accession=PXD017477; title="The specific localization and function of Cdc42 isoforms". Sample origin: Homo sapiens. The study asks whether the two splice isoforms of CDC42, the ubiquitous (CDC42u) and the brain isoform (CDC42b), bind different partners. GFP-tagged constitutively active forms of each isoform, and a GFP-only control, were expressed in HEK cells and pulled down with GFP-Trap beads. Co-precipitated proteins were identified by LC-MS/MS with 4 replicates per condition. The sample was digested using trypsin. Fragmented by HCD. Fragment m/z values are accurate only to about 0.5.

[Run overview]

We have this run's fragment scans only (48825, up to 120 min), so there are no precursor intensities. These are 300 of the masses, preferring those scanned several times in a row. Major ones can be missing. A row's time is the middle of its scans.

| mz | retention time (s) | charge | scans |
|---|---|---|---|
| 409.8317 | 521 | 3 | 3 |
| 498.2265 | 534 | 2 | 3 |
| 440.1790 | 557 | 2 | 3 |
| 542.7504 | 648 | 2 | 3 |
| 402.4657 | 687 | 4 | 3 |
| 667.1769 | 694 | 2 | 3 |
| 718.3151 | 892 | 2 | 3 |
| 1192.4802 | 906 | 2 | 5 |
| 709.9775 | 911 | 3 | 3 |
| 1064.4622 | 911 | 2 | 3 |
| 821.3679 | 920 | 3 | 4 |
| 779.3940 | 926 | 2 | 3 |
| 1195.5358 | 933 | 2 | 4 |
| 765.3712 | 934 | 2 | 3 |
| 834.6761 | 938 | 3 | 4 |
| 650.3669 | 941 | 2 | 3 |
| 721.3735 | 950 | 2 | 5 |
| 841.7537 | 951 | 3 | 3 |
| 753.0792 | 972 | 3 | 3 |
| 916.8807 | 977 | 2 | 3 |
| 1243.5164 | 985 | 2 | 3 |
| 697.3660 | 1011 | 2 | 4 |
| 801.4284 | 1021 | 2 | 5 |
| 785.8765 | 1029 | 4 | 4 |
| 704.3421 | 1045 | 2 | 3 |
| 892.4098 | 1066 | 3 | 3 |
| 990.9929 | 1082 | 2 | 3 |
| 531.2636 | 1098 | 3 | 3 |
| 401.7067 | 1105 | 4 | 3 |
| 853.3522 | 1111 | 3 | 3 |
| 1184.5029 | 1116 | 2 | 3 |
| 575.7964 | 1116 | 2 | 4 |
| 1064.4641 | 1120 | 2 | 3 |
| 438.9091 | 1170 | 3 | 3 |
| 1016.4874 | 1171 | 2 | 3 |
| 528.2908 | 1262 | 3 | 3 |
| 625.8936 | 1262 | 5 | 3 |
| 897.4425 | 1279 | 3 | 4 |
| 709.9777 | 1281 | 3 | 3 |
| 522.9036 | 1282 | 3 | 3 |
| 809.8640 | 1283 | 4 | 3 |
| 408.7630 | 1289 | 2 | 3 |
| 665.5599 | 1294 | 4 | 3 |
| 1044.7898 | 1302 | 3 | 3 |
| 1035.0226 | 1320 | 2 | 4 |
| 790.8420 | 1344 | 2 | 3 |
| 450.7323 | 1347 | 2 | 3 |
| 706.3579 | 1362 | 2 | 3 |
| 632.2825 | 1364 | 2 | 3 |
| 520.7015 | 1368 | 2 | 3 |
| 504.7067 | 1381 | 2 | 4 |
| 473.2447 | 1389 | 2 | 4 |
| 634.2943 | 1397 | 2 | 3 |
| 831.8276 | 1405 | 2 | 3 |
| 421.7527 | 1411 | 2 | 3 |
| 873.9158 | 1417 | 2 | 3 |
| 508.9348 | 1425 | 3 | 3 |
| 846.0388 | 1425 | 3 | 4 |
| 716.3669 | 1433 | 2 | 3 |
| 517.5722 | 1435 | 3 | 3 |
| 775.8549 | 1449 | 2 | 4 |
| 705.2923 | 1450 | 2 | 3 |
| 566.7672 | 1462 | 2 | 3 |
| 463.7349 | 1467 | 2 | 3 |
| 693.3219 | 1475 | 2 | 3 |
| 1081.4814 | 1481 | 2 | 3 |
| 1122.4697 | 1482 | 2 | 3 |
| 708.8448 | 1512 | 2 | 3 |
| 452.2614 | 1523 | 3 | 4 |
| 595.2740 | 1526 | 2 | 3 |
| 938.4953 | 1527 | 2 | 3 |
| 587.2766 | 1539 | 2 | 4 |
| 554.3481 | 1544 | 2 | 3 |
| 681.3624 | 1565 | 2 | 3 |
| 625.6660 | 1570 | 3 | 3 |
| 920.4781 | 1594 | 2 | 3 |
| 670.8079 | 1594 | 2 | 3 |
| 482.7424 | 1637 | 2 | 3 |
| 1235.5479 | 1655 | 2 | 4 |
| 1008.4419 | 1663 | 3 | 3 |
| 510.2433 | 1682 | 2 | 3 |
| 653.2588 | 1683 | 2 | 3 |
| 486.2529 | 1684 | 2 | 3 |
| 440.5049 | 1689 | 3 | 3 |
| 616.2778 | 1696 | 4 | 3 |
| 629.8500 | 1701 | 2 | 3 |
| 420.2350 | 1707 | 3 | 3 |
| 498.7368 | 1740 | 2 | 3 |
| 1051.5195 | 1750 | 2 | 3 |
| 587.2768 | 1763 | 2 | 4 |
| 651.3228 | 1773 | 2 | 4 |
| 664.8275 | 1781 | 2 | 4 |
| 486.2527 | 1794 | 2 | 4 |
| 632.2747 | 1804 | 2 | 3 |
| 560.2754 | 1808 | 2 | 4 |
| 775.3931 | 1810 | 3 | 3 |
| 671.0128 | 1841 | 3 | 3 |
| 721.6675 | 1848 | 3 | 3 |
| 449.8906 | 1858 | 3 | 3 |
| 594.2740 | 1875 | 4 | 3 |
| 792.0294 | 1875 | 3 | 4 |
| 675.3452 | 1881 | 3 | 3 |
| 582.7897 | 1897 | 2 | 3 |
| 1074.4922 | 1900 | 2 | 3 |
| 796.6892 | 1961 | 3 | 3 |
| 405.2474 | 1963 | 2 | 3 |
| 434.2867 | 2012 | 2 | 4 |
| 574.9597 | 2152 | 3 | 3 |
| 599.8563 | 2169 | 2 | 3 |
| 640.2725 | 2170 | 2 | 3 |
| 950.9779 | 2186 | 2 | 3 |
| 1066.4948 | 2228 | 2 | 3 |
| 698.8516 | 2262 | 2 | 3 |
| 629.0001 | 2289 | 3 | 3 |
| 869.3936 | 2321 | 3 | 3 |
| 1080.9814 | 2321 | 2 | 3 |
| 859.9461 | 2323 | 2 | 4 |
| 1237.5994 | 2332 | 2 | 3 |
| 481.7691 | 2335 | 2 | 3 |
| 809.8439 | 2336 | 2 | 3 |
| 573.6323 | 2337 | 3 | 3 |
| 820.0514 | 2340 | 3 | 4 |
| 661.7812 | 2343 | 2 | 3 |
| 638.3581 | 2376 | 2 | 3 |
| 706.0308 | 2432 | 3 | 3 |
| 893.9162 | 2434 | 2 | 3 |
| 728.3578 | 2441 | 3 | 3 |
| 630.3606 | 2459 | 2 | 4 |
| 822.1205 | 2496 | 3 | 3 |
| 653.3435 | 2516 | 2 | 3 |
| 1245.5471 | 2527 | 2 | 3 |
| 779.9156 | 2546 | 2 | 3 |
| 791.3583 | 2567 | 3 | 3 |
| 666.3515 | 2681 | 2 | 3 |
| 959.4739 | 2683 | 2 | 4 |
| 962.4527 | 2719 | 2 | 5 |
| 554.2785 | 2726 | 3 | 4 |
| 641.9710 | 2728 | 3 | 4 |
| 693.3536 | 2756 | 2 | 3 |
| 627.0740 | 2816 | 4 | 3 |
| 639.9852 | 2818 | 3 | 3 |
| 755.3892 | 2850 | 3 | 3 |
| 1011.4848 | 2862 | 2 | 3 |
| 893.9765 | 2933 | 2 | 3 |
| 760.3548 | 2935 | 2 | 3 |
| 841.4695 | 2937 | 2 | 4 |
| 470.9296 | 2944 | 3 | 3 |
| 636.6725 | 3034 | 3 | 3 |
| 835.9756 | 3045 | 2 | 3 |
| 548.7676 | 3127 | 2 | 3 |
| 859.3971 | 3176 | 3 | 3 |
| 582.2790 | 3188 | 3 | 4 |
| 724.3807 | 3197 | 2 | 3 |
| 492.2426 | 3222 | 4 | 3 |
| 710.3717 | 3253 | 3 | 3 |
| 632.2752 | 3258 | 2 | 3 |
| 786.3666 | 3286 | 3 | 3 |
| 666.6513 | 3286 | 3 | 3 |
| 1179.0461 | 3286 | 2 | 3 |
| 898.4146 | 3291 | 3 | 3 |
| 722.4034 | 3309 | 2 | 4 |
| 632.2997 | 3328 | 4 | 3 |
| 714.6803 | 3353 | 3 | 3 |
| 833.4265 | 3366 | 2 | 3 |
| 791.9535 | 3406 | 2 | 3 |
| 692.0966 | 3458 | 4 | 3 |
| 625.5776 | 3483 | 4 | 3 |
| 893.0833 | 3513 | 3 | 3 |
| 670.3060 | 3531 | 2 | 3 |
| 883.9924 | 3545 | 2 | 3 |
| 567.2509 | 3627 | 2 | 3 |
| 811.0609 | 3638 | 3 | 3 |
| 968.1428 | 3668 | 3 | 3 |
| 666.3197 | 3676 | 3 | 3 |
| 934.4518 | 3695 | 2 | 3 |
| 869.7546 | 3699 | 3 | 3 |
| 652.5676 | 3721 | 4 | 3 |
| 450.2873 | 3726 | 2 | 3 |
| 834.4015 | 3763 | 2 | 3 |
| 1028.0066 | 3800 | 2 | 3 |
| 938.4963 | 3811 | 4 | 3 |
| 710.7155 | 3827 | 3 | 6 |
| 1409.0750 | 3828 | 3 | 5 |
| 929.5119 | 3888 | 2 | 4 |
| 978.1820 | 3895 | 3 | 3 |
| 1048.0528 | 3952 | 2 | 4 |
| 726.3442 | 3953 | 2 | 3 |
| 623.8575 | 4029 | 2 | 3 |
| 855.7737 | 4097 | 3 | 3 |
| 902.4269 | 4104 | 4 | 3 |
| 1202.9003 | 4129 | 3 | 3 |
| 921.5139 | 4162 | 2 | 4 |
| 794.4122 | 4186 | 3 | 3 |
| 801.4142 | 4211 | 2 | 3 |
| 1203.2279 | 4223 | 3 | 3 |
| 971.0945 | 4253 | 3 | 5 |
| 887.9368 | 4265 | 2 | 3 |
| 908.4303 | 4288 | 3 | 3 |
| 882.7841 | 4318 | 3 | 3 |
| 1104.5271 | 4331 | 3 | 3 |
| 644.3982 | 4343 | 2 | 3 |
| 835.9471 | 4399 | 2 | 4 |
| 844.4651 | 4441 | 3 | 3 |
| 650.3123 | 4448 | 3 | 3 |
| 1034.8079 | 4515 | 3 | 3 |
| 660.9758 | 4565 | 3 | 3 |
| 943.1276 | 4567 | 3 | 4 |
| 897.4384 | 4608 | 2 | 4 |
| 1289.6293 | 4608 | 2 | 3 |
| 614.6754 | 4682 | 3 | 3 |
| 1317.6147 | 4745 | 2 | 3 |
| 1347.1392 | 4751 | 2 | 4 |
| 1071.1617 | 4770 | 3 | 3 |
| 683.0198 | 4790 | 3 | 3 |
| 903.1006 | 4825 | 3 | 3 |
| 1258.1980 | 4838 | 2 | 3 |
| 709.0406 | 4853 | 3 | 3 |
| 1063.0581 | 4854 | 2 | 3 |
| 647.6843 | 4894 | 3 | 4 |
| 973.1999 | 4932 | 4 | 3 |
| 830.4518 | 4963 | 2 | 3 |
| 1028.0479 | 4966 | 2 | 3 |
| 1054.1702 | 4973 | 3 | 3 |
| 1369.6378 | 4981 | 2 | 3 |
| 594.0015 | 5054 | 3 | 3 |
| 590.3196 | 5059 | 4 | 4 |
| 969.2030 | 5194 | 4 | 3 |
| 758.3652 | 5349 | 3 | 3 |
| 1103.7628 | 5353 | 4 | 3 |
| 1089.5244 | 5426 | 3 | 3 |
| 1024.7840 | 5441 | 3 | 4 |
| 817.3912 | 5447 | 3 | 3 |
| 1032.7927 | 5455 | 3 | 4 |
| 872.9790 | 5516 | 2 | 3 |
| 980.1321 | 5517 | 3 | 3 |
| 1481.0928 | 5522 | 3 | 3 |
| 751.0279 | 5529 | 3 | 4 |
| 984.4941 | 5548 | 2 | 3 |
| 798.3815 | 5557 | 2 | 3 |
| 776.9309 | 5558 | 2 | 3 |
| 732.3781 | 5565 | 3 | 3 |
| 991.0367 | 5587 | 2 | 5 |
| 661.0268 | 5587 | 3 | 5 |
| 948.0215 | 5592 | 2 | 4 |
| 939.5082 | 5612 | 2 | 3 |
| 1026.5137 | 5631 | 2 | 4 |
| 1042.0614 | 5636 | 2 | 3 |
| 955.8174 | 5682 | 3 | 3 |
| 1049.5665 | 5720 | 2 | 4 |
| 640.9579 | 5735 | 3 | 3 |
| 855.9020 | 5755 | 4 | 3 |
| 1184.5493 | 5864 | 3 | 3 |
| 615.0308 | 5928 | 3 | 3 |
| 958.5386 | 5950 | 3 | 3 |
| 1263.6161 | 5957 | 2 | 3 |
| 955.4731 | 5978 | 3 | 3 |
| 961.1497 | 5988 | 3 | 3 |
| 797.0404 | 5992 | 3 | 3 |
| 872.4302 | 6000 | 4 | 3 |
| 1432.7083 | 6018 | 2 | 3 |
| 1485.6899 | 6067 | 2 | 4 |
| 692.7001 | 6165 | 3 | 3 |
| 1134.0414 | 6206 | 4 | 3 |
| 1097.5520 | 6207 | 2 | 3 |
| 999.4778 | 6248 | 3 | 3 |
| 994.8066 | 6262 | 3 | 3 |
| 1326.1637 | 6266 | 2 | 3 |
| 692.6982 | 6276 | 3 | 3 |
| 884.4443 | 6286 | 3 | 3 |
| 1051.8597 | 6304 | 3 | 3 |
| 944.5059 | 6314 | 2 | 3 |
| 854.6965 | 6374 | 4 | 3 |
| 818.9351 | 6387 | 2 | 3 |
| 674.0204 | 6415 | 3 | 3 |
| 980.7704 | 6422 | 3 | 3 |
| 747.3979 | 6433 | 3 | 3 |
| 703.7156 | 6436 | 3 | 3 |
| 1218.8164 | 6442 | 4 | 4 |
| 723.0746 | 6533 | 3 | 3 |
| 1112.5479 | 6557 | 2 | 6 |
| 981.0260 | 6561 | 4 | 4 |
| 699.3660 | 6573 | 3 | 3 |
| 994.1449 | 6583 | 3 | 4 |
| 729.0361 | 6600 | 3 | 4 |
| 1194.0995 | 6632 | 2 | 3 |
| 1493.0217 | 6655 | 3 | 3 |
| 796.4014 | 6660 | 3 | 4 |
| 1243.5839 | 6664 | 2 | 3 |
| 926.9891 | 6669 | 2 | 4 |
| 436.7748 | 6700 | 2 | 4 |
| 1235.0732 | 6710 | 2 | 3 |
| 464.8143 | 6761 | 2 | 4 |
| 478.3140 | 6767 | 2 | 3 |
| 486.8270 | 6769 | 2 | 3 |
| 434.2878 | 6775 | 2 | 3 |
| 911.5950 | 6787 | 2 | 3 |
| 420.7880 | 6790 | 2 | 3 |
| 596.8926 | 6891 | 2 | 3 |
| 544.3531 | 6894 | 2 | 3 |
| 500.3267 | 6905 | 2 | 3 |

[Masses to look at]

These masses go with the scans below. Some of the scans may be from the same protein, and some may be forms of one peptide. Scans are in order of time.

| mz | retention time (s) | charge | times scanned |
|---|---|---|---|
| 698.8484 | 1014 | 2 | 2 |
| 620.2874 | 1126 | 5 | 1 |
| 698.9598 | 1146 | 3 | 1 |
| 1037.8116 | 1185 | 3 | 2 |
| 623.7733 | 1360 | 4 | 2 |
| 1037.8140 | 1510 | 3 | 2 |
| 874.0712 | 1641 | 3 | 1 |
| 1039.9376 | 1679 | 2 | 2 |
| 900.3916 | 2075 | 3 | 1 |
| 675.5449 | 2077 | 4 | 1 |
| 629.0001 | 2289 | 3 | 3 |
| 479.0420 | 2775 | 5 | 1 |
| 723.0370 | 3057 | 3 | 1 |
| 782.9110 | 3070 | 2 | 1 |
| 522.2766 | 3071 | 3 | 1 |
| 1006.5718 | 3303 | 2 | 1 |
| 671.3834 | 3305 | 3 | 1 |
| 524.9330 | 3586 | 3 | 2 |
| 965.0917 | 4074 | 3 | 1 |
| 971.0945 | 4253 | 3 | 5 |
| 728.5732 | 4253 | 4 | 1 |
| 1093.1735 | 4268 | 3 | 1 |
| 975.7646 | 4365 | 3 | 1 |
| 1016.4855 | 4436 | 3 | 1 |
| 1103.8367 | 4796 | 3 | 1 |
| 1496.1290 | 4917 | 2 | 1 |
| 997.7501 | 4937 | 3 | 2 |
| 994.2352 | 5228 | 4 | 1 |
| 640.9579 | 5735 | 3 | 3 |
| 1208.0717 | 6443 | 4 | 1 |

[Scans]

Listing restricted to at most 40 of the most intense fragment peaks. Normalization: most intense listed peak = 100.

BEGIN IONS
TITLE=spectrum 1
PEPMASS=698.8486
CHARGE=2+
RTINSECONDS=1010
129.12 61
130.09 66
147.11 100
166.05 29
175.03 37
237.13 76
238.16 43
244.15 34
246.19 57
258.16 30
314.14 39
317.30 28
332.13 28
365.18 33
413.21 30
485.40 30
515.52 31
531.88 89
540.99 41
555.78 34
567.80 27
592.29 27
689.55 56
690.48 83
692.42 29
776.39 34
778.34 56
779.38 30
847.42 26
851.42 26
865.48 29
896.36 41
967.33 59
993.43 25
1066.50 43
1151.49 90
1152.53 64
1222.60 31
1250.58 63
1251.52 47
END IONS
Best candidate: RFEECISQSAVK
Chance of being right: 90%
Source protein: Mitofusin-2 (MFN2, O95140)
Annotation: 129.12: a1, 147.11: y1, 246.19: y2, 317.30: y3, 689.55: parent-H2O++, 778.34: b6, 779.38: b6 isotope, 847.42: b7-H2O, 865.48: b7, 993.43: b8, 1151.49: b10, 1152.53: b10 isotope, 1250.58: b11, 1251.52: b11 isotope

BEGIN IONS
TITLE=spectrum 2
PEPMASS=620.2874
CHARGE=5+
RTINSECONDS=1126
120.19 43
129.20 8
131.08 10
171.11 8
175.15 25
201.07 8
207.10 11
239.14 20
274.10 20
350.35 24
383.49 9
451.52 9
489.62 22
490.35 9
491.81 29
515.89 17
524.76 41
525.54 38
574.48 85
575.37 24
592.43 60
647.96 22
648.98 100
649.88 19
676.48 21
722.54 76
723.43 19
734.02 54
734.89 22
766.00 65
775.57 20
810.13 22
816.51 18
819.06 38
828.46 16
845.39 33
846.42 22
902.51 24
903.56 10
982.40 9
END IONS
Best candidate: HTMHVGRGGDVFGDTSFLSNHGGSSGSTHR
Chance of being right: 99%
Source protein: Cdc42 effector protein 1 (CDC42EP1, Q00587)
Annotation: 120.19: imm(F), 175.15: y1, 207.10: y3++, 239.14: b2, 491.81: y10++, 524.76: b10++, 574.48: b11++, 592.43: y12++, 647.96: b12++, 648.98: y13++, 676.48: b13++, 722.54: y21+++ or y14++, 734.02: b14++, 766.00: y15++, 775.57: b15-H2O++, 816.51: y16++, 819.06: b24+++ or b16-H2O++, 845.39: y9, 846.42: y9 isotope, 902.51: y18++, 982.40: y10

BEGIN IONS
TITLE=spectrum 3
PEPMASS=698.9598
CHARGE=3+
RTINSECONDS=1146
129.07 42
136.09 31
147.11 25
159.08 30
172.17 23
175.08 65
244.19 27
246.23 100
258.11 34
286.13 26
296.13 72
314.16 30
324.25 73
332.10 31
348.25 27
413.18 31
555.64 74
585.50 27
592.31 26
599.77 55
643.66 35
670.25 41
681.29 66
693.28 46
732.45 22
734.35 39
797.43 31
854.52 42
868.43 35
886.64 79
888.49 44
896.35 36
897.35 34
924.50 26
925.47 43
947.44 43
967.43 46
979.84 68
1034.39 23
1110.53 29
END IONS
Best candidate: HWGAGWDGGHHYPEM(ox)DAR
Chance of being right: 99%
Source protein: Cdc42 effector protein 1 (CDC42EP1, Q00587)
Annotation: 136.09: imm(Y), 159.08: imm(W), 175.08: y1, 246.23: y2, 296.13: a2, 324.25: b2, 348.25: b6++, 599.77: b11++, 643.66: y11++, 681.29: b12++, 693.28: parent-H2O+++, 734.35: y6, 886.64: y16++, 924.50: b9, 925.47: b16++, 979.84: y17++, 1034.39: y8

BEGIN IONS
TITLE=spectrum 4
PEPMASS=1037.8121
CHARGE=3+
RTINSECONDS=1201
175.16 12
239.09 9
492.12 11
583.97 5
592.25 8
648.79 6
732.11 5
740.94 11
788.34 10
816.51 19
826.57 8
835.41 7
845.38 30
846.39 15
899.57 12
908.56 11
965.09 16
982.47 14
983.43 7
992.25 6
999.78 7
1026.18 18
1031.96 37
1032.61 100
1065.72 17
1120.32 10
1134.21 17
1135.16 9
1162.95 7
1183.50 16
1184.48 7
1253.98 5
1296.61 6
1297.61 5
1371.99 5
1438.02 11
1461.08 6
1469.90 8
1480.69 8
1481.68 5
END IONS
Best candidate: no confident match

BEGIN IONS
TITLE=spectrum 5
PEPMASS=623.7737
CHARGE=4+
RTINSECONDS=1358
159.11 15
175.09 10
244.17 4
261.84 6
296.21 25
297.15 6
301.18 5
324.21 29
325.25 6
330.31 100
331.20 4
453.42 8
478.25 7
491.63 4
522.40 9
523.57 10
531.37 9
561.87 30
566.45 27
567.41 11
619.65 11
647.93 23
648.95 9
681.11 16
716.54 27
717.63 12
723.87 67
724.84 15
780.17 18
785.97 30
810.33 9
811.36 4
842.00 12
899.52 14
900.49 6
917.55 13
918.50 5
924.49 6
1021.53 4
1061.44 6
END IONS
Against scan 3, the neutral mass is about 397.21 Da heavier. Recurring here: that scan's b2, b9 and y1. Moved by the same mass, divided by the ion's charge: scan 3's y11++ to 842.00 (y14++ here).
Best candidate: HWGAGWDGGHHYPEMDARQER
Chance of being right: 99%
Source protein: Cdc42 effector protein 1 (CDC42EP1, Q00587)
Annotation: 159.11: imm(W), 175.09: y1, 296.21: a2, 324.21: b2, 330.31: y5++, 453.42: y7++, 478.25: y11+++, 522.40: b10-H2O++, 523.57: y12+++, 531.37: b10++, 561.87: y14+++, 566.45: y9++, 619.65: parent-H2O++++, 647.93: y10++, 681.11: y17+++ or b12++, 716.54: y11++, 723.87: y19+++, 785.97: y20+++, 810.33: b7, 811.36: b7 isotope, 842.00: y14++, 899.52: y15++, 917.55: b16++, 924.49: b9, 1061.44: b10

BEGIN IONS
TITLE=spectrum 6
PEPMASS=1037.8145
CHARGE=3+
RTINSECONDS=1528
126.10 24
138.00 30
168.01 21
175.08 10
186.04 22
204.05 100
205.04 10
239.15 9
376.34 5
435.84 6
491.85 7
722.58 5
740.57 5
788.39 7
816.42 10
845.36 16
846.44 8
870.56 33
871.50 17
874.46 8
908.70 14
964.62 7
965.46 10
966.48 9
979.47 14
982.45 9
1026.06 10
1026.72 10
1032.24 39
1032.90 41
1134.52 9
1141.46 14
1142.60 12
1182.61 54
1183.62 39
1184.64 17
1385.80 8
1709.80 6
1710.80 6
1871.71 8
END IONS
Best candidate: no reliable match

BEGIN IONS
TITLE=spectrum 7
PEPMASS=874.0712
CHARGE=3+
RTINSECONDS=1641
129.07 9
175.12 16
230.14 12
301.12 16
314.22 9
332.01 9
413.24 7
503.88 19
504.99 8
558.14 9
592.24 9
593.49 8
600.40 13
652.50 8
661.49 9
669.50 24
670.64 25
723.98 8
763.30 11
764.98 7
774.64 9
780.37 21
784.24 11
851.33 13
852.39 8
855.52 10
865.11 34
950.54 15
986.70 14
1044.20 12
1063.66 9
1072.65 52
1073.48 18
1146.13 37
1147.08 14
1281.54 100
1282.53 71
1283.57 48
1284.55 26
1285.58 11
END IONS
Best candidate: GGDVFGDTSFLSNHGGSSGSTHRSPR via the M+1 peak
Chance of being right: 90%
Source protein: Cdc42 effector protein 1 (CDC42EP1, Q00587)
Annotation: 175.12: y1, 230.14: b3, 301.12: a4, 592.24: b12++, 652.50: y5, 986.70: y19++, 1044.20: y20++ or b22-H2O++, 1063.66: y21-H2O++, 1072.65: y21++, 1146.13: y22++, 1281.54: y25++

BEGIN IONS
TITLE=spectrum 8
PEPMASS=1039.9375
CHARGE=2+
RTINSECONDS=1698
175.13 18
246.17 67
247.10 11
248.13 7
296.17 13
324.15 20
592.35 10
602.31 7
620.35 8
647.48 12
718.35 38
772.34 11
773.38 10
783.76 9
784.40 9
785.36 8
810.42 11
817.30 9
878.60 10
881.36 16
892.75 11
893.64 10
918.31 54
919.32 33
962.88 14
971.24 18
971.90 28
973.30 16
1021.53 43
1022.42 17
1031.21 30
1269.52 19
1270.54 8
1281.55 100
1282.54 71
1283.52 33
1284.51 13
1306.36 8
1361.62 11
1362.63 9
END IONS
Relative to scan 3, this peptide measures about 16.00 Da lighter. Shared peaks include scan 3's b2, y1 and y2. Moved by the same mass, divided by the ion's charge: that scan's y6 to 718.35, y16++ to 878.60, y17++ to 971.90.
Best candidate: HWGAGWDGGHHYPEMDAR
Chance of being right: 90%
Source protein: Cdc42 effector protein 1 (CDC42EP1, Q00587)
Annotation: 175.13: y1, 246.17: y2, 296.17: a2, 324.15: b2, 718.35: y6, 810.42: b7, 878.60: y16++, 881.36: y7, 971.90: y17++, 1031.21: parent-H2O++, 1269.52: y11, 1270.54: y11 isotope, 1361.62: b12, 1362.63: b12 isotope

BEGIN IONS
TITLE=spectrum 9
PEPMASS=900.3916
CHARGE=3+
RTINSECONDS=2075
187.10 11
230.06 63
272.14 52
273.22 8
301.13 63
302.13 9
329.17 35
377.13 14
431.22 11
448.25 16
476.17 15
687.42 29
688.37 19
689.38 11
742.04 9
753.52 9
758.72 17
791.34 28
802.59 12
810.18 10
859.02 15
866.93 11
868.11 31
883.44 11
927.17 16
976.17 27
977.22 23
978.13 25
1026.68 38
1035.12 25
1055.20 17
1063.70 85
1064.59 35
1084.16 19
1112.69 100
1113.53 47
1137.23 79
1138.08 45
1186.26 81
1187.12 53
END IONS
Best candidate: GGDVFGDTSFLSNHGGSSGSTHRS(ph)PR
Chance of being right: 55%
Next best: GGDVFGDTSFLSNHGGS(ph)SGSTHRSPR, probability 15%; GGDVFGDTSFLSNHGGSS(ph)GSTHRSPR, probability 15%
The fragments leave the site open.
Source protein: Cdc42 effector protein 1 (CDC42EP1, Q00587)
Annotation for the first candidate: 230.06: b3, 272.14: y2, 301.13: a4, 329.17: b4, 448.25: a5, 476.17: b5, 742.04: y21+++, 753.52: y15-H3PO4++, 758.72: y14++, 791.34: y22+++ or y23-H3PO4+++, 802.59: y15++, 859.02: y16++, 868.11: parent-H3PO4+++, 883.44: y17-H3PO4++, 927.17: y18-H3PO4++, 976.17: y18++, 1026.68: y19++, 1035.12: y20-H3PO4++, 1063.70: y21-H3PO4++, 1084.16: y20++, 1112.69: y21++, 1137.23: y22-H3PO4++, 1186.26: y22++

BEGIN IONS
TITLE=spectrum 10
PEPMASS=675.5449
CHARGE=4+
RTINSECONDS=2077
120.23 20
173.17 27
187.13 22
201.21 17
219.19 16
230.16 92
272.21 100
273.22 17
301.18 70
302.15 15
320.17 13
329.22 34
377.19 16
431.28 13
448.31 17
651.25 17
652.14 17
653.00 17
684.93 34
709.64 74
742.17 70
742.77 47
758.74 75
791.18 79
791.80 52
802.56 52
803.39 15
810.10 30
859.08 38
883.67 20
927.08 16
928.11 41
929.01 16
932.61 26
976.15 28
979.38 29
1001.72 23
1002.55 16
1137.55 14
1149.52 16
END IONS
Best candidate: GGDVFGDTSFLSNHGGSSGSTHRS(ph)PR
Chance of being right: 35%
Next best: GGDVFGDTSFLSNHGGS(ph)SGSTHRSPR, probability 20%; GGDVFGDTSFLSNHGGSS(ph)GSTHRSPR, probability 20%; GGDVFGDTSFLSNHGGSSGS(ph)THRSPR, probability 10%
The fragments leave the site open.
Source protein: Cdc42 effector protein 1 (CDC42EP1, Q00587)
Annotation for the first candidate: 120.23: imm(F), 230.16: b3, 272.21: y2, 329.22: b4, 448.31: a5, 653.00: y13-H3PO4++, 684.93: y19+++, 742.17: y21+++, 758.74: y14++, 791.18: y22+++, 802.56: y15++, 859.08: y16++, 883.67: y17-H3PO4++, 927.08: y18-H3PO4++, 932.61: y17++, 976.15: y18++

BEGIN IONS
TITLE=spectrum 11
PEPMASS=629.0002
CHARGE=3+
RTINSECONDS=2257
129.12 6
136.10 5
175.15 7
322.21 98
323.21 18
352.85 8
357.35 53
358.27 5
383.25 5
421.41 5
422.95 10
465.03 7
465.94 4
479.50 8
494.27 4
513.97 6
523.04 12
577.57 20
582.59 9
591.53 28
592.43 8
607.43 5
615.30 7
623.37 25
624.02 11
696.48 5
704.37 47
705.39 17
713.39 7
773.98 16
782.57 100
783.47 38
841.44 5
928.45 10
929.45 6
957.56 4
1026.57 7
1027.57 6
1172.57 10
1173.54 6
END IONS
Best candidate: RRLTADMISHPLGDFR
Chance of being right: 99%
Source protein: Cdc42 effector protein 1 (CDC42EP1, Q00587)
Annotation: 129.12: a1, 175.15: y1, 322.21: y2, 352.85: y6++, 357.35: b6++, 421.41: y7++, 422.95: b7++, 479.50: b8++, 494.27: y4, 513.97: b9-H2O++, 523.04: b9++, 582.59: b10-H2O++, 591.53: b10++, 607.43: y5, 623.37: parent-H2O+++, 704.37: y6, 705.39: y6 isotope, 713.39: b6, 782.57: b14++, 841.44: y7, 928.45: y8, 929.45: y8 isotope, 957.56: b8, 1026.57: b9-H2O, 1172.57: y10, 1173.54: y10 isotope

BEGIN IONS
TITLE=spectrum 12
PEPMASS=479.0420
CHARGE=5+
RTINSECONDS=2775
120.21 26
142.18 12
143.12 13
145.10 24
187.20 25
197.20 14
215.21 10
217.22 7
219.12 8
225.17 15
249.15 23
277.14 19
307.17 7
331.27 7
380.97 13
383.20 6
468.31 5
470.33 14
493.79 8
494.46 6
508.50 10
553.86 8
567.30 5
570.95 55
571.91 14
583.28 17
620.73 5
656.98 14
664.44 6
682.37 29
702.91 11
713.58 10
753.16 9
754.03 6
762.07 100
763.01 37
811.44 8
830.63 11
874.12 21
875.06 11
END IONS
Best candidate: LTADMISHPLGDFRHTMHVGR
Chance of being right: 99%
Source protein: Cdc42 effector protein 1 (CDC42EP1, Q00587)
Annotation: 120.21: imm(F), 187.20: a2, 197.20: b2-H2O, 215.21: b2, 331.27: y3, 383.20: b4-H2O, 468.31: y4, 508.50: y13+++, 570.95: y9++, 583.28: y15+++, 620.73: y16+++, 656.98: y11++, 664.44: y17+++, 682.37: y6-H2O, 702.91: y18+++, 713.58: y12++, 762.07: y13++, 830.63: y14++, 874.12: y15++

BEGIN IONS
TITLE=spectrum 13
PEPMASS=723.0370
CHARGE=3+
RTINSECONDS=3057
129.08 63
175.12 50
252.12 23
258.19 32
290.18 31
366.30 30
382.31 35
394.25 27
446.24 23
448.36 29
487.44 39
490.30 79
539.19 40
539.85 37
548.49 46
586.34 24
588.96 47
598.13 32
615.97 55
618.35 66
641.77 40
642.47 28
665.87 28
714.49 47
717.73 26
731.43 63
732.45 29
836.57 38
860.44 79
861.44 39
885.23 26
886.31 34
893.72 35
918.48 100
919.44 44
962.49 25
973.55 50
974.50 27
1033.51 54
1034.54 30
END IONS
Best candidate: MLHNHFDLSVIELKAEDR
Chance of being right: 99%
Source protein: Cell division control protein 45 homolog (CDC45, O75419)
Annotation: 175.12: y1, 290.18: y2, 366.30: y6++ or b9+++, 382.31: b3, 448.36: b7++, 487.44: y8++, 490.30: y4, 548.49: b9++, 598.13: b10++, 618.35: y5, 641.77: y16+++, 731.43: y6, 732.45: y6 isotope, 836.57: y14++, 860.44: y7, 861.44: y7 isotope, 893.72: y15++, 973.55: y8, 974.50: y8 isotope

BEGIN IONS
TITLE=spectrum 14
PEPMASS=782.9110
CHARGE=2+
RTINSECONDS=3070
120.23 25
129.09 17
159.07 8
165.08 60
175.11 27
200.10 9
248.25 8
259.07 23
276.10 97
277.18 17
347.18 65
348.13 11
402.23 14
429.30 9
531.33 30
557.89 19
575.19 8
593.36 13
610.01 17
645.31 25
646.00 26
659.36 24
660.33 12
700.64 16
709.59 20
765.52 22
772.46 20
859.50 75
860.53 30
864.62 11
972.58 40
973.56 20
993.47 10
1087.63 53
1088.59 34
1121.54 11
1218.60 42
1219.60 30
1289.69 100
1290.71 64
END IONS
Best candidate: FQAMDISLKENLR
Chance of being right: 99%
Source protein: Cell division control protein 45 homolog (CDC45, O75419)
Annotation: 175.11: y1, 248.25: a2, 259.07: b2-NH3, 276.10: b2, 347.18: b3, 402.23: y3, 531.33: y4, 575.19: b5-H2O, 593.36: b5, 610.01: y10++, 645.31: y11++, 659.36: y5, 660.33: y5 isotope, 709.59: y12++, 772.46: y6, 859.50: y7, 860.53: y7 isotope, 972.58: y8, 973.56: y8 isotope, 1087.63: y9, 1088.59: y9 isotope, 1218.60: y10, 1219.60: y10 isotope, 1289.69: y11, 1290.71: y11 isotope

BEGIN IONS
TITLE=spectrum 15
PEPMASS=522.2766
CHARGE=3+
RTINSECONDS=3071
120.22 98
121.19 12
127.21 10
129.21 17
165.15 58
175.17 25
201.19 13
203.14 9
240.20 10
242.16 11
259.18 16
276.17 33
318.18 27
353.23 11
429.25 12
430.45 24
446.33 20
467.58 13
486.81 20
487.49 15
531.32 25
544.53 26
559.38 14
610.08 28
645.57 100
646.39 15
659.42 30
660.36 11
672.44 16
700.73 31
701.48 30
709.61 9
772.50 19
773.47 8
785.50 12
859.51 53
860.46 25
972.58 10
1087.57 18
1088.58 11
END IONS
The same neutral mass as scan 14, at another charge and at about the same time. Recurring here: that scan's y5, y6, y7, y8, y9, y10++, y11++ and y12++.
Best candidate: FQAMDISLKENLR
Chance of being right: 99%
Source protein: Cell division control protein 45 homolog (CDC45, O75419)
Annotation: 120.22: imm(F), 175.17: y1, 259.18: b2-NH3, 276.17: b2, 430.45: y7++, 486.81: y8++, 531.32: y4, 544.53: y9++, 610.08: y10++, 645.57: y11++, 659.42: y5, 660.36: y5 isotope, 709.61: y12++, 772.50: y6, 773.47: y6 isotope, 859.51: y7, 860.46: y7 isotope, 972.58: y8, 1087.57: y9, 1088.58: y9 isotope

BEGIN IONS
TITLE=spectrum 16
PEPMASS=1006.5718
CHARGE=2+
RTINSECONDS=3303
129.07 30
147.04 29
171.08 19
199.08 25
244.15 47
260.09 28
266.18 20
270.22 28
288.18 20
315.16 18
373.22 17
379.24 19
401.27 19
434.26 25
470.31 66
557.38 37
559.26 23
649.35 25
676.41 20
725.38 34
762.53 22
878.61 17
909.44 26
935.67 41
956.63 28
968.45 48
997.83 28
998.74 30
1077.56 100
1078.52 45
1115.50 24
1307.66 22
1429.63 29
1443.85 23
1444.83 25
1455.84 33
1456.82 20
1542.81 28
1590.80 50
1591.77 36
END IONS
Best candidate: R(me)MASPPAPSPAPPAISPIIK
Chance of being right: 35%
Source protein: Cdc42 effector protein 1 (CDC42EP1, Q00587), if the peptide is right
Annotation: 129.07: y1-H2O, 147.04: y1, 260.09: y2, 373.22: b3 or y3, 470.31: y4, 557.38: y5, 725.38: b7, 909.44: b9, 935.67: y9, 997.83: parent-H2O++, 1077.56: b11, 1078.52: b11 isotope, 1455.84: y15, 1456.82: y15 isotope, 1542.81: b16

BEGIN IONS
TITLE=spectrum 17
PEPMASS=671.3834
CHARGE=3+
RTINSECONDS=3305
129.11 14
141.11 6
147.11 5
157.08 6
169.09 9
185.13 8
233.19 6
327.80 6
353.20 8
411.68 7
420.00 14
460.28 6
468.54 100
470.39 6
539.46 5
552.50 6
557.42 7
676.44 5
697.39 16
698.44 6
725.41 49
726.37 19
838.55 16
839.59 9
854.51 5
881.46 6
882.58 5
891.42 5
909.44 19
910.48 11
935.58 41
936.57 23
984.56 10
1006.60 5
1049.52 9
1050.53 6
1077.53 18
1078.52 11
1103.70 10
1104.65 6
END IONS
Best candidate: R(me)MASPPAPSPAPPAISPIIK
Chance of being right: 80%
Source protein: Cdc42 effector protein 1 (CDC42EP1, Q00587), if the peptide is right
Annotation: 129.11: y1-H2O, 147.11: y1, 327.80: b6++, 411.68: b8++, 420.00: y8++, 460.28: b4, 468.54: y9++, 470.39: y4, 552.50: y11++, 557.42: y5, 697.39: a7, 725.41: b7, 726.37: b7 isotope, 838.55: y8, 839.59: y8 isotope, 881.46: a9, 891.42: b9-H2O, 909.44: b9, 910.48: b9 isotope, 935.58: y9, 936.57: y9 isotope, 1049.52: a11, 1077.53: b11, 1078.52: b11 isotope, 1103.70: y11, 1104.65: y11 isotope

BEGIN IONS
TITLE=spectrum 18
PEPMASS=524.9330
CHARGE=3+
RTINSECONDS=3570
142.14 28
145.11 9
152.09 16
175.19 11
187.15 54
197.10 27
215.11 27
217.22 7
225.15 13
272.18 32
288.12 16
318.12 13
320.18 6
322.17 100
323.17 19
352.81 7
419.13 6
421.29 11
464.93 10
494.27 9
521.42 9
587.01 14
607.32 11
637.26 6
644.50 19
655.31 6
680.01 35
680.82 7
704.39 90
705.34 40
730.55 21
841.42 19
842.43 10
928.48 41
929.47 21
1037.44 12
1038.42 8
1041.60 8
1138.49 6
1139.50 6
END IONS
Compared with scan 11, the neutral mass is about 312.20 Da lighter. Recurring here: that scan's y2, y4, y5, y6, y6++, y7, y7++ and y8.
Best candidate: LTADMISHPLGDFR
Chance of being right: 99%
Source protein: Cdc42 effector protein 1 (CDC42EP1, Q00587)
Annotation: 175.19: y1, 187.15: a2, 197.10: b2-H2O, 215.11: b2, 322.17: y2, 352.81: y6++, 419.13: y3-H2O, 421.29: y7++, 464.93: y8++, 494.27: y4, 521.42: y9++, 587.01: y10++, 607.32: y5, 644.50: y11++, 680.01: y12++, 704.39: y6, 705.34: y6 isotope, 730.55: y13++, 841.42: y7, 842.43: y7 isotope, 928.48: y8, 929.47: y8 isotope, 1041.60: y9

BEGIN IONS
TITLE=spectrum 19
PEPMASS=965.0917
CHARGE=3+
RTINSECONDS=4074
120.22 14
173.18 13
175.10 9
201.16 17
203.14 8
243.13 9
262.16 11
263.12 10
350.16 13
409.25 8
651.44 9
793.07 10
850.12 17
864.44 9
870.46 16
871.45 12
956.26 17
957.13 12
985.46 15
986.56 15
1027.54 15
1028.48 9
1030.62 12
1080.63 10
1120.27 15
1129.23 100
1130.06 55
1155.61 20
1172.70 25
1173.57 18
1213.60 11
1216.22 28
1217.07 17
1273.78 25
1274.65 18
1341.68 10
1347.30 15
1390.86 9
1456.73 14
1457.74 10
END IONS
Best candidate: LSFDSSPTSSTDGHS[-18.0106]SYGLDSGFCTISR
Chance of being right: 10%
Next best: LSFDSSPTSSTDGHSS[-18.0106]YGLDSGFCTISR, probability 10%; LSFDSSPTSSTD[-18.0106]GHSSYGLDSGFCTISR, probability 5%; LSFDSSPTSST[-18.0106]DGHSSYGLDSGFCTISR, probability 5%
The fragments leave the site open.
Source protein: Cdc42 effector protein 1 (CDC42EP1, Q00587), if the peptide is right
Annotation for the first candidate: 120.22: imm(F), 173.18: a2, 175.10: y1, 201.16: b2, 262.16: y2, 870.46: y8, 985.46: y9, 1080.63: y21++ or y10-H2O, 1120.27: y22-H2O++, 1129.23: y22++, 1155.61: y11, 1172.70: y23++, 1216.22: y24++, 1273.78: y25++, 1347.30: y26++, 1390.86: y27++, 1456.73: y14-H2O, 1457.74: y14-H2O isotope

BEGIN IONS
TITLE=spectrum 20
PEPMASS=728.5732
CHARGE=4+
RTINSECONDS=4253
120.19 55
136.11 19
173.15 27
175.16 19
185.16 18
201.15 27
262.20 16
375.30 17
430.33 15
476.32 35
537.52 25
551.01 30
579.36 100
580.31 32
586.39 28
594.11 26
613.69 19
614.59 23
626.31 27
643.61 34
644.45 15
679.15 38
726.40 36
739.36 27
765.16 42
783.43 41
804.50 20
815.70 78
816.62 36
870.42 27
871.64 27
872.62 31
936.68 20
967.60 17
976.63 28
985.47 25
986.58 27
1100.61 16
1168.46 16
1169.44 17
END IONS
Best candidate: LSFDSSPTSSTDGHSSYGLDSGFCTISR
Chance of being right: 90%
Source protein: Cdc42 effector protein 1 (CDC42EP1, Q00587)
Annotation: 120.19: imm(F), 136.11: imm(Y), 173.15: a2, 175.16: y1, 201.15: b2, 262.20: y2, 375.30: y3, 476.32: y4, 579.36: y5, 580.31: y5 isotope, 726.40: y6, 783.43: y7, 815.70: y15++, 870.42: y8, 985.47: y9, 986.58: y19-H2O++

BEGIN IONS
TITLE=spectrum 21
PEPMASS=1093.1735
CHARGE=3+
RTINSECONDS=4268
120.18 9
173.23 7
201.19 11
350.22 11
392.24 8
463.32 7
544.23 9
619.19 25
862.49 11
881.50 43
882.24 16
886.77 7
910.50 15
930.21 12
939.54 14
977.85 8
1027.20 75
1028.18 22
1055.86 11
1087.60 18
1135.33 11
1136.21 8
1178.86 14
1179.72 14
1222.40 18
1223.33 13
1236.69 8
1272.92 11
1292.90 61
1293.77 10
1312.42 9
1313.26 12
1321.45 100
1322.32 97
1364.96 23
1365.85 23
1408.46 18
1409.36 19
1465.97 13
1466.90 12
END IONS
Best candidate: LSFDSSPTSSTDGHSSYGLDSGFCTISRLPR
Chance of being right: 90%
Source protein: Cdc42 effector protein 1 (CDC42EP1, Q00587)
Annotation: 120.18: imm(F), 173.23: a2, 201.19: b2, 463.32: b4, 619.19: b6-H2O or y11++, 881.50: y25+++, 886.77: y16++, 910.50: y26+++, 930.21: y17++, 939.54: y27+++, 977.85: y28+++, 1027.20: y19++, 1055.86: y30+++ or b21-H2O++, 1087.60: parent-H2O+++, 1135.33: y21++, 1178.86: y22++, 1222.40: y23++, 1236.69: y11, 1272.92: y24++, 1321.45: y25++, 1364.96: y26++, 1408.46: y27++, 1465.97: y28++

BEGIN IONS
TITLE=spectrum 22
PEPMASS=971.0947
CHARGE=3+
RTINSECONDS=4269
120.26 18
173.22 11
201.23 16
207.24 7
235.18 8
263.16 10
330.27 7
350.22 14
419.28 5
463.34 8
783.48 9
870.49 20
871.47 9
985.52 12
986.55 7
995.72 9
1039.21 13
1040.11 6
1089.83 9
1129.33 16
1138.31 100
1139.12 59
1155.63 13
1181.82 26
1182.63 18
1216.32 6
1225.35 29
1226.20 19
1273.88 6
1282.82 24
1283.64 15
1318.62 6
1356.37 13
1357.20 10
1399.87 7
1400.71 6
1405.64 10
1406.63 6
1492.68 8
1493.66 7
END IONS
The same neutral mass as scan 20, in a different charge state and at about the same time. Recurring here: that scan's b2, y7, y8 and y9.
Best candidate: LSFDSSPTSSTDGHSSYGLDSGFCTISR
Chance of being right: 90%
Source protein: Cdc42 effector protein 1 (CDC42EP1, Q00587)
Annotation: 120.26: imm(F), 173.22: a2, 201.23: b2, 330.27: b3-H2O, 463.34: b4, 783.48: y7, 870.49: y8, 871.47: y8 isotope, 985.52: y9, 995.72: y19++, 1039.21: y20++, 1089.83: y21++, 1138.31: y22++, 1155.63: y11, 1181.82: y23++, 1216.32: y24-H2O++, 1225.35: y24++, 1282.82: y25++, 1318.62: y12, 1356.37: y26++, 1399.87: y27++, 1405.64: y13, 1406.63: y13 isotope, 1492.68: y14, 1493.66: y14 isotope

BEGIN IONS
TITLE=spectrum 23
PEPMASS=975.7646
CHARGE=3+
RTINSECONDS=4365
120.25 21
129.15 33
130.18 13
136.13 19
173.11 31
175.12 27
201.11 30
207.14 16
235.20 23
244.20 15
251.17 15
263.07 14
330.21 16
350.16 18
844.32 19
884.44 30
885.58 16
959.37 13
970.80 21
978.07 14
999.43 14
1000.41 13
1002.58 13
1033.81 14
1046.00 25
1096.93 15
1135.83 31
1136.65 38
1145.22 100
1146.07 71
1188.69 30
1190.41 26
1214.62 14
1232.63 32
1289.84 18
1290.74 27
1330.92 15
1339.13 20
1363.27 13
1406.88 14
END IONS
Best candidate: no peptide assigned

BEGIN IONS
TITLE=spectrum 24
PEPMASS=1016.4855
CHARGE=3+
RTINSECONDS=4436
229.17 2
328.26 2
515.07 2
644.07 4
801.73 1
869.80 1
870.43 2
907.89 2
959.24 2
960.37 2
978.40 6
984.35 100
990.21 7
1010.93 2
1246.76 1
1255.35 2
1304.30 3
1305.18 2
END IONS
Best candidate: VEVLPQARAS(ph)WESLDEEWRAPQAGSR
Chance of being right: 60%
Next best: VEVLPQARASWES(ph)LDEEWRAPQAGSR, probability 15%; VEVLPQARASWESLDEEWRAPQAGS(ph)R, probability 5%
The fragments leave the site open.
Source protein: Cdc42 effector protein 1 (CDC42EP1, Q00587), if the peptide is right
Annotation for the first candidate: 229.17: b2, 328.26: b3, 644.07: y11++, 959.24: y16++, 1304.30: y22++

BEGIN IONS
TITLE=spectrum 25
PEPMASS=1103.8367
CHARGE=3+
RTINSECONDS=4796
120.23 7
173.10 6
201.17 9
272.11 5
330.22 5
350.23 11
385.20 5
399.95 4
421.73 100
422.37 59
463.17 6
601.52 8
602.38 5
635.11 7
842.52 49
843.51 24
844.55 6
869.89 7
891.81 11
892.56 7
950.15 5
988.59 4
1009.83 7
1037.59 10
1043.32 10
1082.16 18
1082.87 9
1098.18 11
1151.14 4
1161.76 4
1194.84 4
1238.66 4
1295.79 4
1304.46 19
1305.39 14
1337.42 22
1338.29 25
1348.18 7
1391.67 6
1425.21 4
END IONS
Best candidate: LSFDSSPTSSTDGHSSYGLDSGFC[+31.9898]TISRLPR
Chance of being right: 35%
Source protein: Cdc42 effector protein 1 (CDC42EP1, Q00587), if the peptide is right
Annotation: 120.23: imm(F), 173.10: a2, 201.17: b2, 272.11: y2, 330.22: b3-H2O, 385.20: y3, 421.73: y7++, 463.17: b4, 635.11: y11++, 842.52: y7, 843.51: y7 isotope, 869.89: b17-H2O++, 891.81: y25+++, 1037.59: y29+++, 1043.32: y19++, 1098.18: parent-H2O+++, 1151.14: y21++, 1194.84: y22++, 1337.42: y25++, 1391.67: a14

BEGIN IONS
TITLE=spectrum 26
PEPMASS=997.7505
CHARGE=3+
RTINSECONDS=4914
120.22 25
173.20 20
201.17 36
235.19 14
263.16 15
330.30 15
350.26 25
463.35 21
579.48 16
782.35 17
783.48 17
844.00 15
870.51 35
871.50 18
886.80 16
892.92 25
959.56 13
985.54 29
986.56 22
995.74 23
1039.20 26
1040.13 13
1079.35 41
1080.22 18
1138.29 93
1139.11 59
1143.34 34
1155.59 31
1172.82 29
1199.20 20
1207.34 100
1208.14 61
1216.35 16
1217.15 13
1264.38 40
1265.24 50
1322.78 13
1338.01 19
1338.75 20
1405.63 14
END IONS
Relative to scan 20, the neutral mass is about 79.97 Da heavier. The peaks in common include that scan's b2, y5, y7, y8 and y9.
Best candidate: LSFDSS[+79.9663]PTSSTDGHSSYGLDSGFCTISR
Chance of being right: 60%
Next best: LSFDSSPTSS[+79.9663]TDGHSSYGLDSGFCTISR, probability 10%; LSFDS[+79.9663]SPTSSTDGHSSYGLDSGFCTISR, probability 5%
The fragments leave the site open.
Source protein: Cdc42 effector protein 1 (CDC42EP1, Q00587), if the peptide is right
Annotation for the first candidate: 120.22: imm(F), 173.20: a2, 201.17: b2, 330.30: b3-H2O, 463.35: b4, 579.48: y5, 783.48: y7, 844.00: y16++ or y24+++, 870.51: y8, 871.50: y8 isotope, 985.54: y9, 986.56: y9 isotope, 995.74: y19++, 1039.20: y20++, 1138.29: y22++, 1155.59: y11, 1172.82: y23-H3PO4++, 1207.34: b23++, 1216.35: y24-H3PO4++, 1265.24: y24++, 1322.78: y25++, 1405.63: y13

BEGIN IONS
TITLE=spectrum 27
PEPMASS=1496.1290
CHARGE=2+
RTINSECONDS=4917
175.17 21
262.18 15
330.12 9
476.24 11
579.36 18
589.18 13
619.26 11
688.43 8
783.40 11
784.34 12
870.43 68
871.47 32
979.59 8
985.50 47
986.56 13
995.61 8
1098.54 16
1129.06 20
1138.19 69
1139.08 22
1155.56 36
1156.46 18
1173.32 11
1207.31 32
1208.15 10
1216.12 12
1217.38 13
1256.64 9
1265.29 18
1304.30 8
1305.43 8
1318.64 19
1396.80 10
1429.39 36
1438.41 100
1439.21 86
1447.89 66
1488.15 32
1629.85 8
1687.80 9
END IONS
Best candidate: LSFDSS[+79.9663]PTSSTDGHSSYGLDSGFCTISR
Chance of being right: 50%
Next best: LSFDSSPTSS[+79.9663]TDGHSSYGLDSGFCTISR, probability 5%; LSFDS[+79.9663]SPTSSTDGHSSYGLDSGFCTISR, probability 5%; LSFDSSPTS[+79.9663]STDGHSSYGLDSGFCTISR, probability 5%
The fragments leave the site open.
Source protein: Cdc42 effector protein 1 (CDC42EP1, Q00587), if the peptide is right
Annotation for the first candidate: 175.17: y1, 262.18: y2, 330.12: b3-H2O, 476.24: y4, 579.36: y5, 619.26: b6-H3PO4, 783.40: y7, 870.43: y8, 871.47: y8 isotope, 985.50: y9, 986.56: y9 isotope, 995.61: y19++, 1098.54: y10, 1129.06: y22-H2O++, 1138.19: y22++, 1155.56: y11, 1156.46: y11 isotope, 1207.31: b23++, 1216.12: y24-H3PO4++, 1265.29: y24++, 1305.43: b12, 1318.64: y12, 1629.85: y15

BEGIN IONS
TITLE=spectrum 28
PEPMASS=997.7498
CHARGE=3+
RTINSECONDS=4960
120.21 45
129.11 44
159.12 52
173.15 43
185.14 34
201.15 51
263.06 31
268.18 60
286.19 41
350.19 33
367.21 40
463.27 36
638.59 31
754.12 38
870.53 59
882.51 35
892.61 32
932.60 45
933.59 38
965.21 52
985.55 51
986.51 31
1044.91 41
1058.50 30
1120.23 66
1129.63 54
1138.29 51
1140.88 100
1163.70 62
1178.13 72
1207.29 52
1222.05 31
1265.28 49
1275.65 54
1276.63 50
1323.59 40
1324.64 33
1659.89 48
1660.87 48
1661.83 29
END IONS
Best candidate: LSFDSSPTSSTDGHSS[+79.9663]YGLDSGFCTISR
Chance of being right: 30%
Next best: LSFDSSPTSSTDGHS[+79.9663]SYGLDSGFCTISR, probability 20%
The fragments leave the site open.
Source protein: Cdc42 effector protein 1 (CDC42EP1, Q00587), if the peptide is right
Annotation for the first candidate: 120.21: imm(F), 173.15: a2, 201.15: b2, 463.27: b4, 754.12: b15++, 870.53: y8, 882.51: y25+++, 892.61: y17-H3PO4++, 965.21: parent-H3PO4+++, 985.55: y9, 986.51: y9 isotope, 1129.63: y21++, 1178.13: y22++, 1207.29: b23++, 1265.28: y24++

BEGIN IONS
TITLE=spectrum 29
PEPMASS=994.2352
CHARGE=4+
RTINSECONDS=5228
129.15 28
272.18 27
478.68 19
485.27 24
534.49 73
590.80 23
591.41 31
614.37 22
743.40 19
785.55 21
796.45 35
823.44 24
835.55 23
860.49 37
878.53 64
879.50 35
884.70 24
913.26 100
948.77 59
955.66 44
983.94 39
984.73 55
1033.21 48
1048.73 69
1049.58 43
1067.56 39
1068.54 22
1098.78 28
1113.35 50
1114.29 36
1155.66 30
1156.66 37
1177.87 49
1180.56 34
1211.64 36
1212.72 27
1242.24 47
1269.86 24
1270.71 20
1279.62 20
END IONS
Best candidate: IQAEHSESGQLVGVDLNTGEPMVAAEVGVWDNYCVKK via the M+1 peak
Chance of being right: 80%
Next best: IQAEHSESGQLVGVDLNTGEPMVAAEVGVWDN[+0.9840]YCVKK, probability 10%; STVFKTTIPEEEEEEEEAAGVVVEEELFHQQGTPR, probability 5%
Source protein: T-complex protein 1 subunit zeta (CCT6A, P40227)
Annotation for the first candidate: 129.15: y1-H2O, 534.49: b10++, 590.80: b11++, 823.44: b16-H2O++, 1033.21: b20++, 1067.56: b10, 1068.54: b10 isotope, 1098.78: y20++, 1155.66: y21++, 1180.56: b11, 1211.64: y10, 1212.72: y10 isotope, 1269.86: y23++, 1279.62: b12

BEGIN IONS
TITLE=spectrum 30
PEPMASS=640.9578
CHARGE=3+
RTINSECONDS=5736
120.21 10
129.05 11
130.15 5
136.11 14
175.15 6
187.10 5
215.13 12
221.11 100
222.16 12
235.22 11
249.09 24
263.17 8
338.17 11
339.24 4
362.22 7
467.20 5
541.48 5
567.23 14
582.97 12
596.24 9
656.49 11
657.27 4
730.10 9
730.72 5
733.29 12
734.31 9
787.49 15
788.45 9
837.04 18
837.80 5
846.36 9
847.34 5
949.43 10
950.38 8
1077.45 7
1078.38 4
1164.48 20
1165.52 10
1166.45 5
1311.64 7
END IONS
Best candidate: TFVDFFSQCLHEEYR
Chance of being right: 90%
Source protein: Very-long-chain 3-oxoacyl-CoA reductase (HSD17B12, Q53GQ0)
Annotation: 120.21: imm(F), 136.11: imm(Y), 175.15: y1, 221.11: a2, 249.09: b2, 338.17: y2, 467.20: y3, 582.97: y9++, 596.24: y4, 656.49: y10++, 730.10: y11++, 733.29: y5, 787.49: y12++, 837.04: y13++, 846.36: y6, 847.34: y6 isotope, 949.43: y7, 1077.45: y8, 1078.38: y8 isotope, 1164.48: y9, 1165.52: y9 isotope, 1311.64: y10

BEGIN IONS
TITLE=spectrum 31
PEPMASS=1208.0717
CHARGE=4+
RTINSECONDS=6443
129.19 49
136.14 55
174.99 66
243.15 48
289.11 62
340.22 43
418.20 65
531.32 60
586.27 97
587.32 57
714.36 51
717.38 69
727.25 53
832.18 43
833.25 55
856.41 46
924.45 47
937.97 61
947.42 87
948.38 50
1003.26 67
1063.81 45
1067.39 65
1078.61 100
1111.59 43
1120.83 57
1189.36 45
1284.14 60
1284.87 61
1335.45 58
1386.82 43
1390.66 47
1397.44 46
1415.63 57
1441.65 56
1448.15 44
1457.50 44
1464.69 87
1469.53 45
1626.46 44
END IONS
Best candidate: KPKPEFPVYTPLETTYIQSYDHGTSIEEIEEQMDDWLENR via the M+1 peak
Chance of being right: 90%
Source protein: DnaJ homolog subfamily C member 1 (DNAJC1, Q96KC8)
Annotation: 136.14: imm(Y), 174.99: y1, 289.11: y2, 418.20: y3, 531.32: y4, 717.38: y5, 727.25: b6, 832.18: y6, 947.42: y7, 948.38: y7 isotope, 1003.26: b17++, 1067.39: b18++, 1078.61: y8, 1284.87: b11, 1335.45: y10, 1397.44: b24++, 1464.69: y11, 1469.53: y24++, 1626.46: b28++

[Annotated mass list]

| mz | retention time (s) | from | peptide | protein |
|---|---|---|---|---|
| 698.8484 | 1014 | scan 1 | RFEECISQSAVK | MFN2 |
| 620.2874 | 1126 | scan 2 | HTMHVGRGGDVFGDTSFLSNHGGSSGSTHR | CDC42EP1 |
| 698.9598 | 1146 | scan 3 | HWGAGWDGGHHYPEM(ox)DAR | CDC42EP1 |
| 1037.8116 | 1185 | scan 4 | not assigned | - |
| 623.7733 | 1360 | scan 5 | HWGAGWDGGHHYPEMDARQER | CDC42EP1 |
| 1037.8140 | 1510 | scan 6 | not assigned | - |
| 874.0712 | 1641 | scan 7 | GGDVFGDTSFLSNHGGSSGSTHRSPR via the M+1 peak | CDC42EP1 |
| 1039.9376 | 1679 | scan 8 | HWGAGWDGGHHYPEMDAR | CDC42EP1 |
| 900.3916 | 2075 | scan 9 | GGDVFGDTSFLSNHGGSSGSTHRS(ph)PR (site uncertain) | CDC42EP1 |
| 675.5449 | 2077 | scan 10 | GGDVFGDTSFLSNHGGSSGSTHRS(ph)PR (site uncertain) | CDC42EP1 |
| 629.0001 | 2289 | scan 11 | RRLTADMISHPLGDFR | CDC42EP1 |
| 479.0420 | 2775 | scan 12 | LTADMISHPLGDFRHTMHVGR | CDC42EP1 |
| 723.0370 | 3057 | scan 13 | MLHNHFDLSVIELKAEDR | CDC45 |
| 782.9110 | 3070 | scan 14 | FQAMDISLKENLR | CDC45 |
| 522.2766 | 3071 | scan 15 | FQAMDISLKENLR | CDC45 |
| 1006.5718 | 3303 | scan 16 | R(me)MASPPAPSPAPPAISPIIK (only a guess) | CDC42EP1, if the peptide is right |
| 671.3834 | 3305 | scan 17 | R(me)MASPPAPSPAPPAISPIIK (uncertain) | CDC42EP1, if the peptide is right |
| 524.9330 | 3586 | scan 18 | LTADMISHPLGDFR | CDC42EP1 |
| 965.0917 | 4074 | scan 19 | LSFDSSPTSSTDGHS[-18.0106]SYGLDSGFCTISR (only a guess) | CDC42EP1, if the peptide is right |
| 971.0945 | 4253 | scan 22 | LSFDSSPTSSTDGHSSYGLDSGFCTISR | CDC42EP1 |
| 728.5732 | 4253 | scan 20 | LSFDSSPTSSTDGHSSYGLDSGFCTISR | CDC42EP1 |
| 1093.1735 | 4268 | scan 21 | LSFDSSPTSSTDGHSSYGLDSGFCTISRLPR | CDC42EP1 |
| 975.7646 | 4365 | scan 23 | not assigned | - |
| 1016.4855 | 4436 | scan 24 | VEVLPQARAS(ph)WESLDEEWRAPQAGSR (uncertain) | CDC42EP1, if the peptide is right |
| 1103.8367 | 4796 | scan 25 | LSFDSSPTSSTDGHSSYGLDSGFC[+31.9898]TISRLPR (only a guess) | CDC42EP1, if the peptide is right |
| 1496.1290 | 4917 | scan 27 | LSFDSS[+79.9663]PTSSTDGHSSYGLDSGFCTISR (only a guess) | CDC42EP1, if the peptide is right |
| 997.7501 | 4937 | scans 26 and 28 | LSFDSS[+79.9663]PTSSTDGHSSYGLDSGFCTISR (uncertain) | CDC42EP1, if the peptide is right |
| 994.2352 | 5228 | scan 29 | IQAEHSESGQLVGVDLNTGEPMVAAEVGVWDNYCVKK via the M+1 peak (uncertain) | CCT6A |
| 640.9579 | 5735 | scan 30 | TFVDFFSQCLHEEYR | HSD17B12 |
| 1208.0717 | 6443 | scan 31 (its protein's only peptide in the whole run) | KPKPEFPVYTPLETTYIQSYDHGTSIEEIEEQMDDWLENR via the M+1 peak | DNAJC1 (rests on one peptide) |

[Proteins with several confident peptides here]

- Scans 2, 3, 5, 7, 8, 9, 10, 11, 12, 18, 20, 21 and 22: 9 peptides of Cdc42 effector protein 1 (CDC42EP1, Q00587). These scans cover residues 31-79, 138-168 and 320-340 of its 391 residues. Scans 16, 17, 19, 24, 25, 26, 27 and 28 may belong here too.
- Scans 13, 14 and 15: 2 peptides of Cell division control protein 45 homolog (CDC45, O75419). These scans cover residues 329-341 and 537-554 of its 566 residues.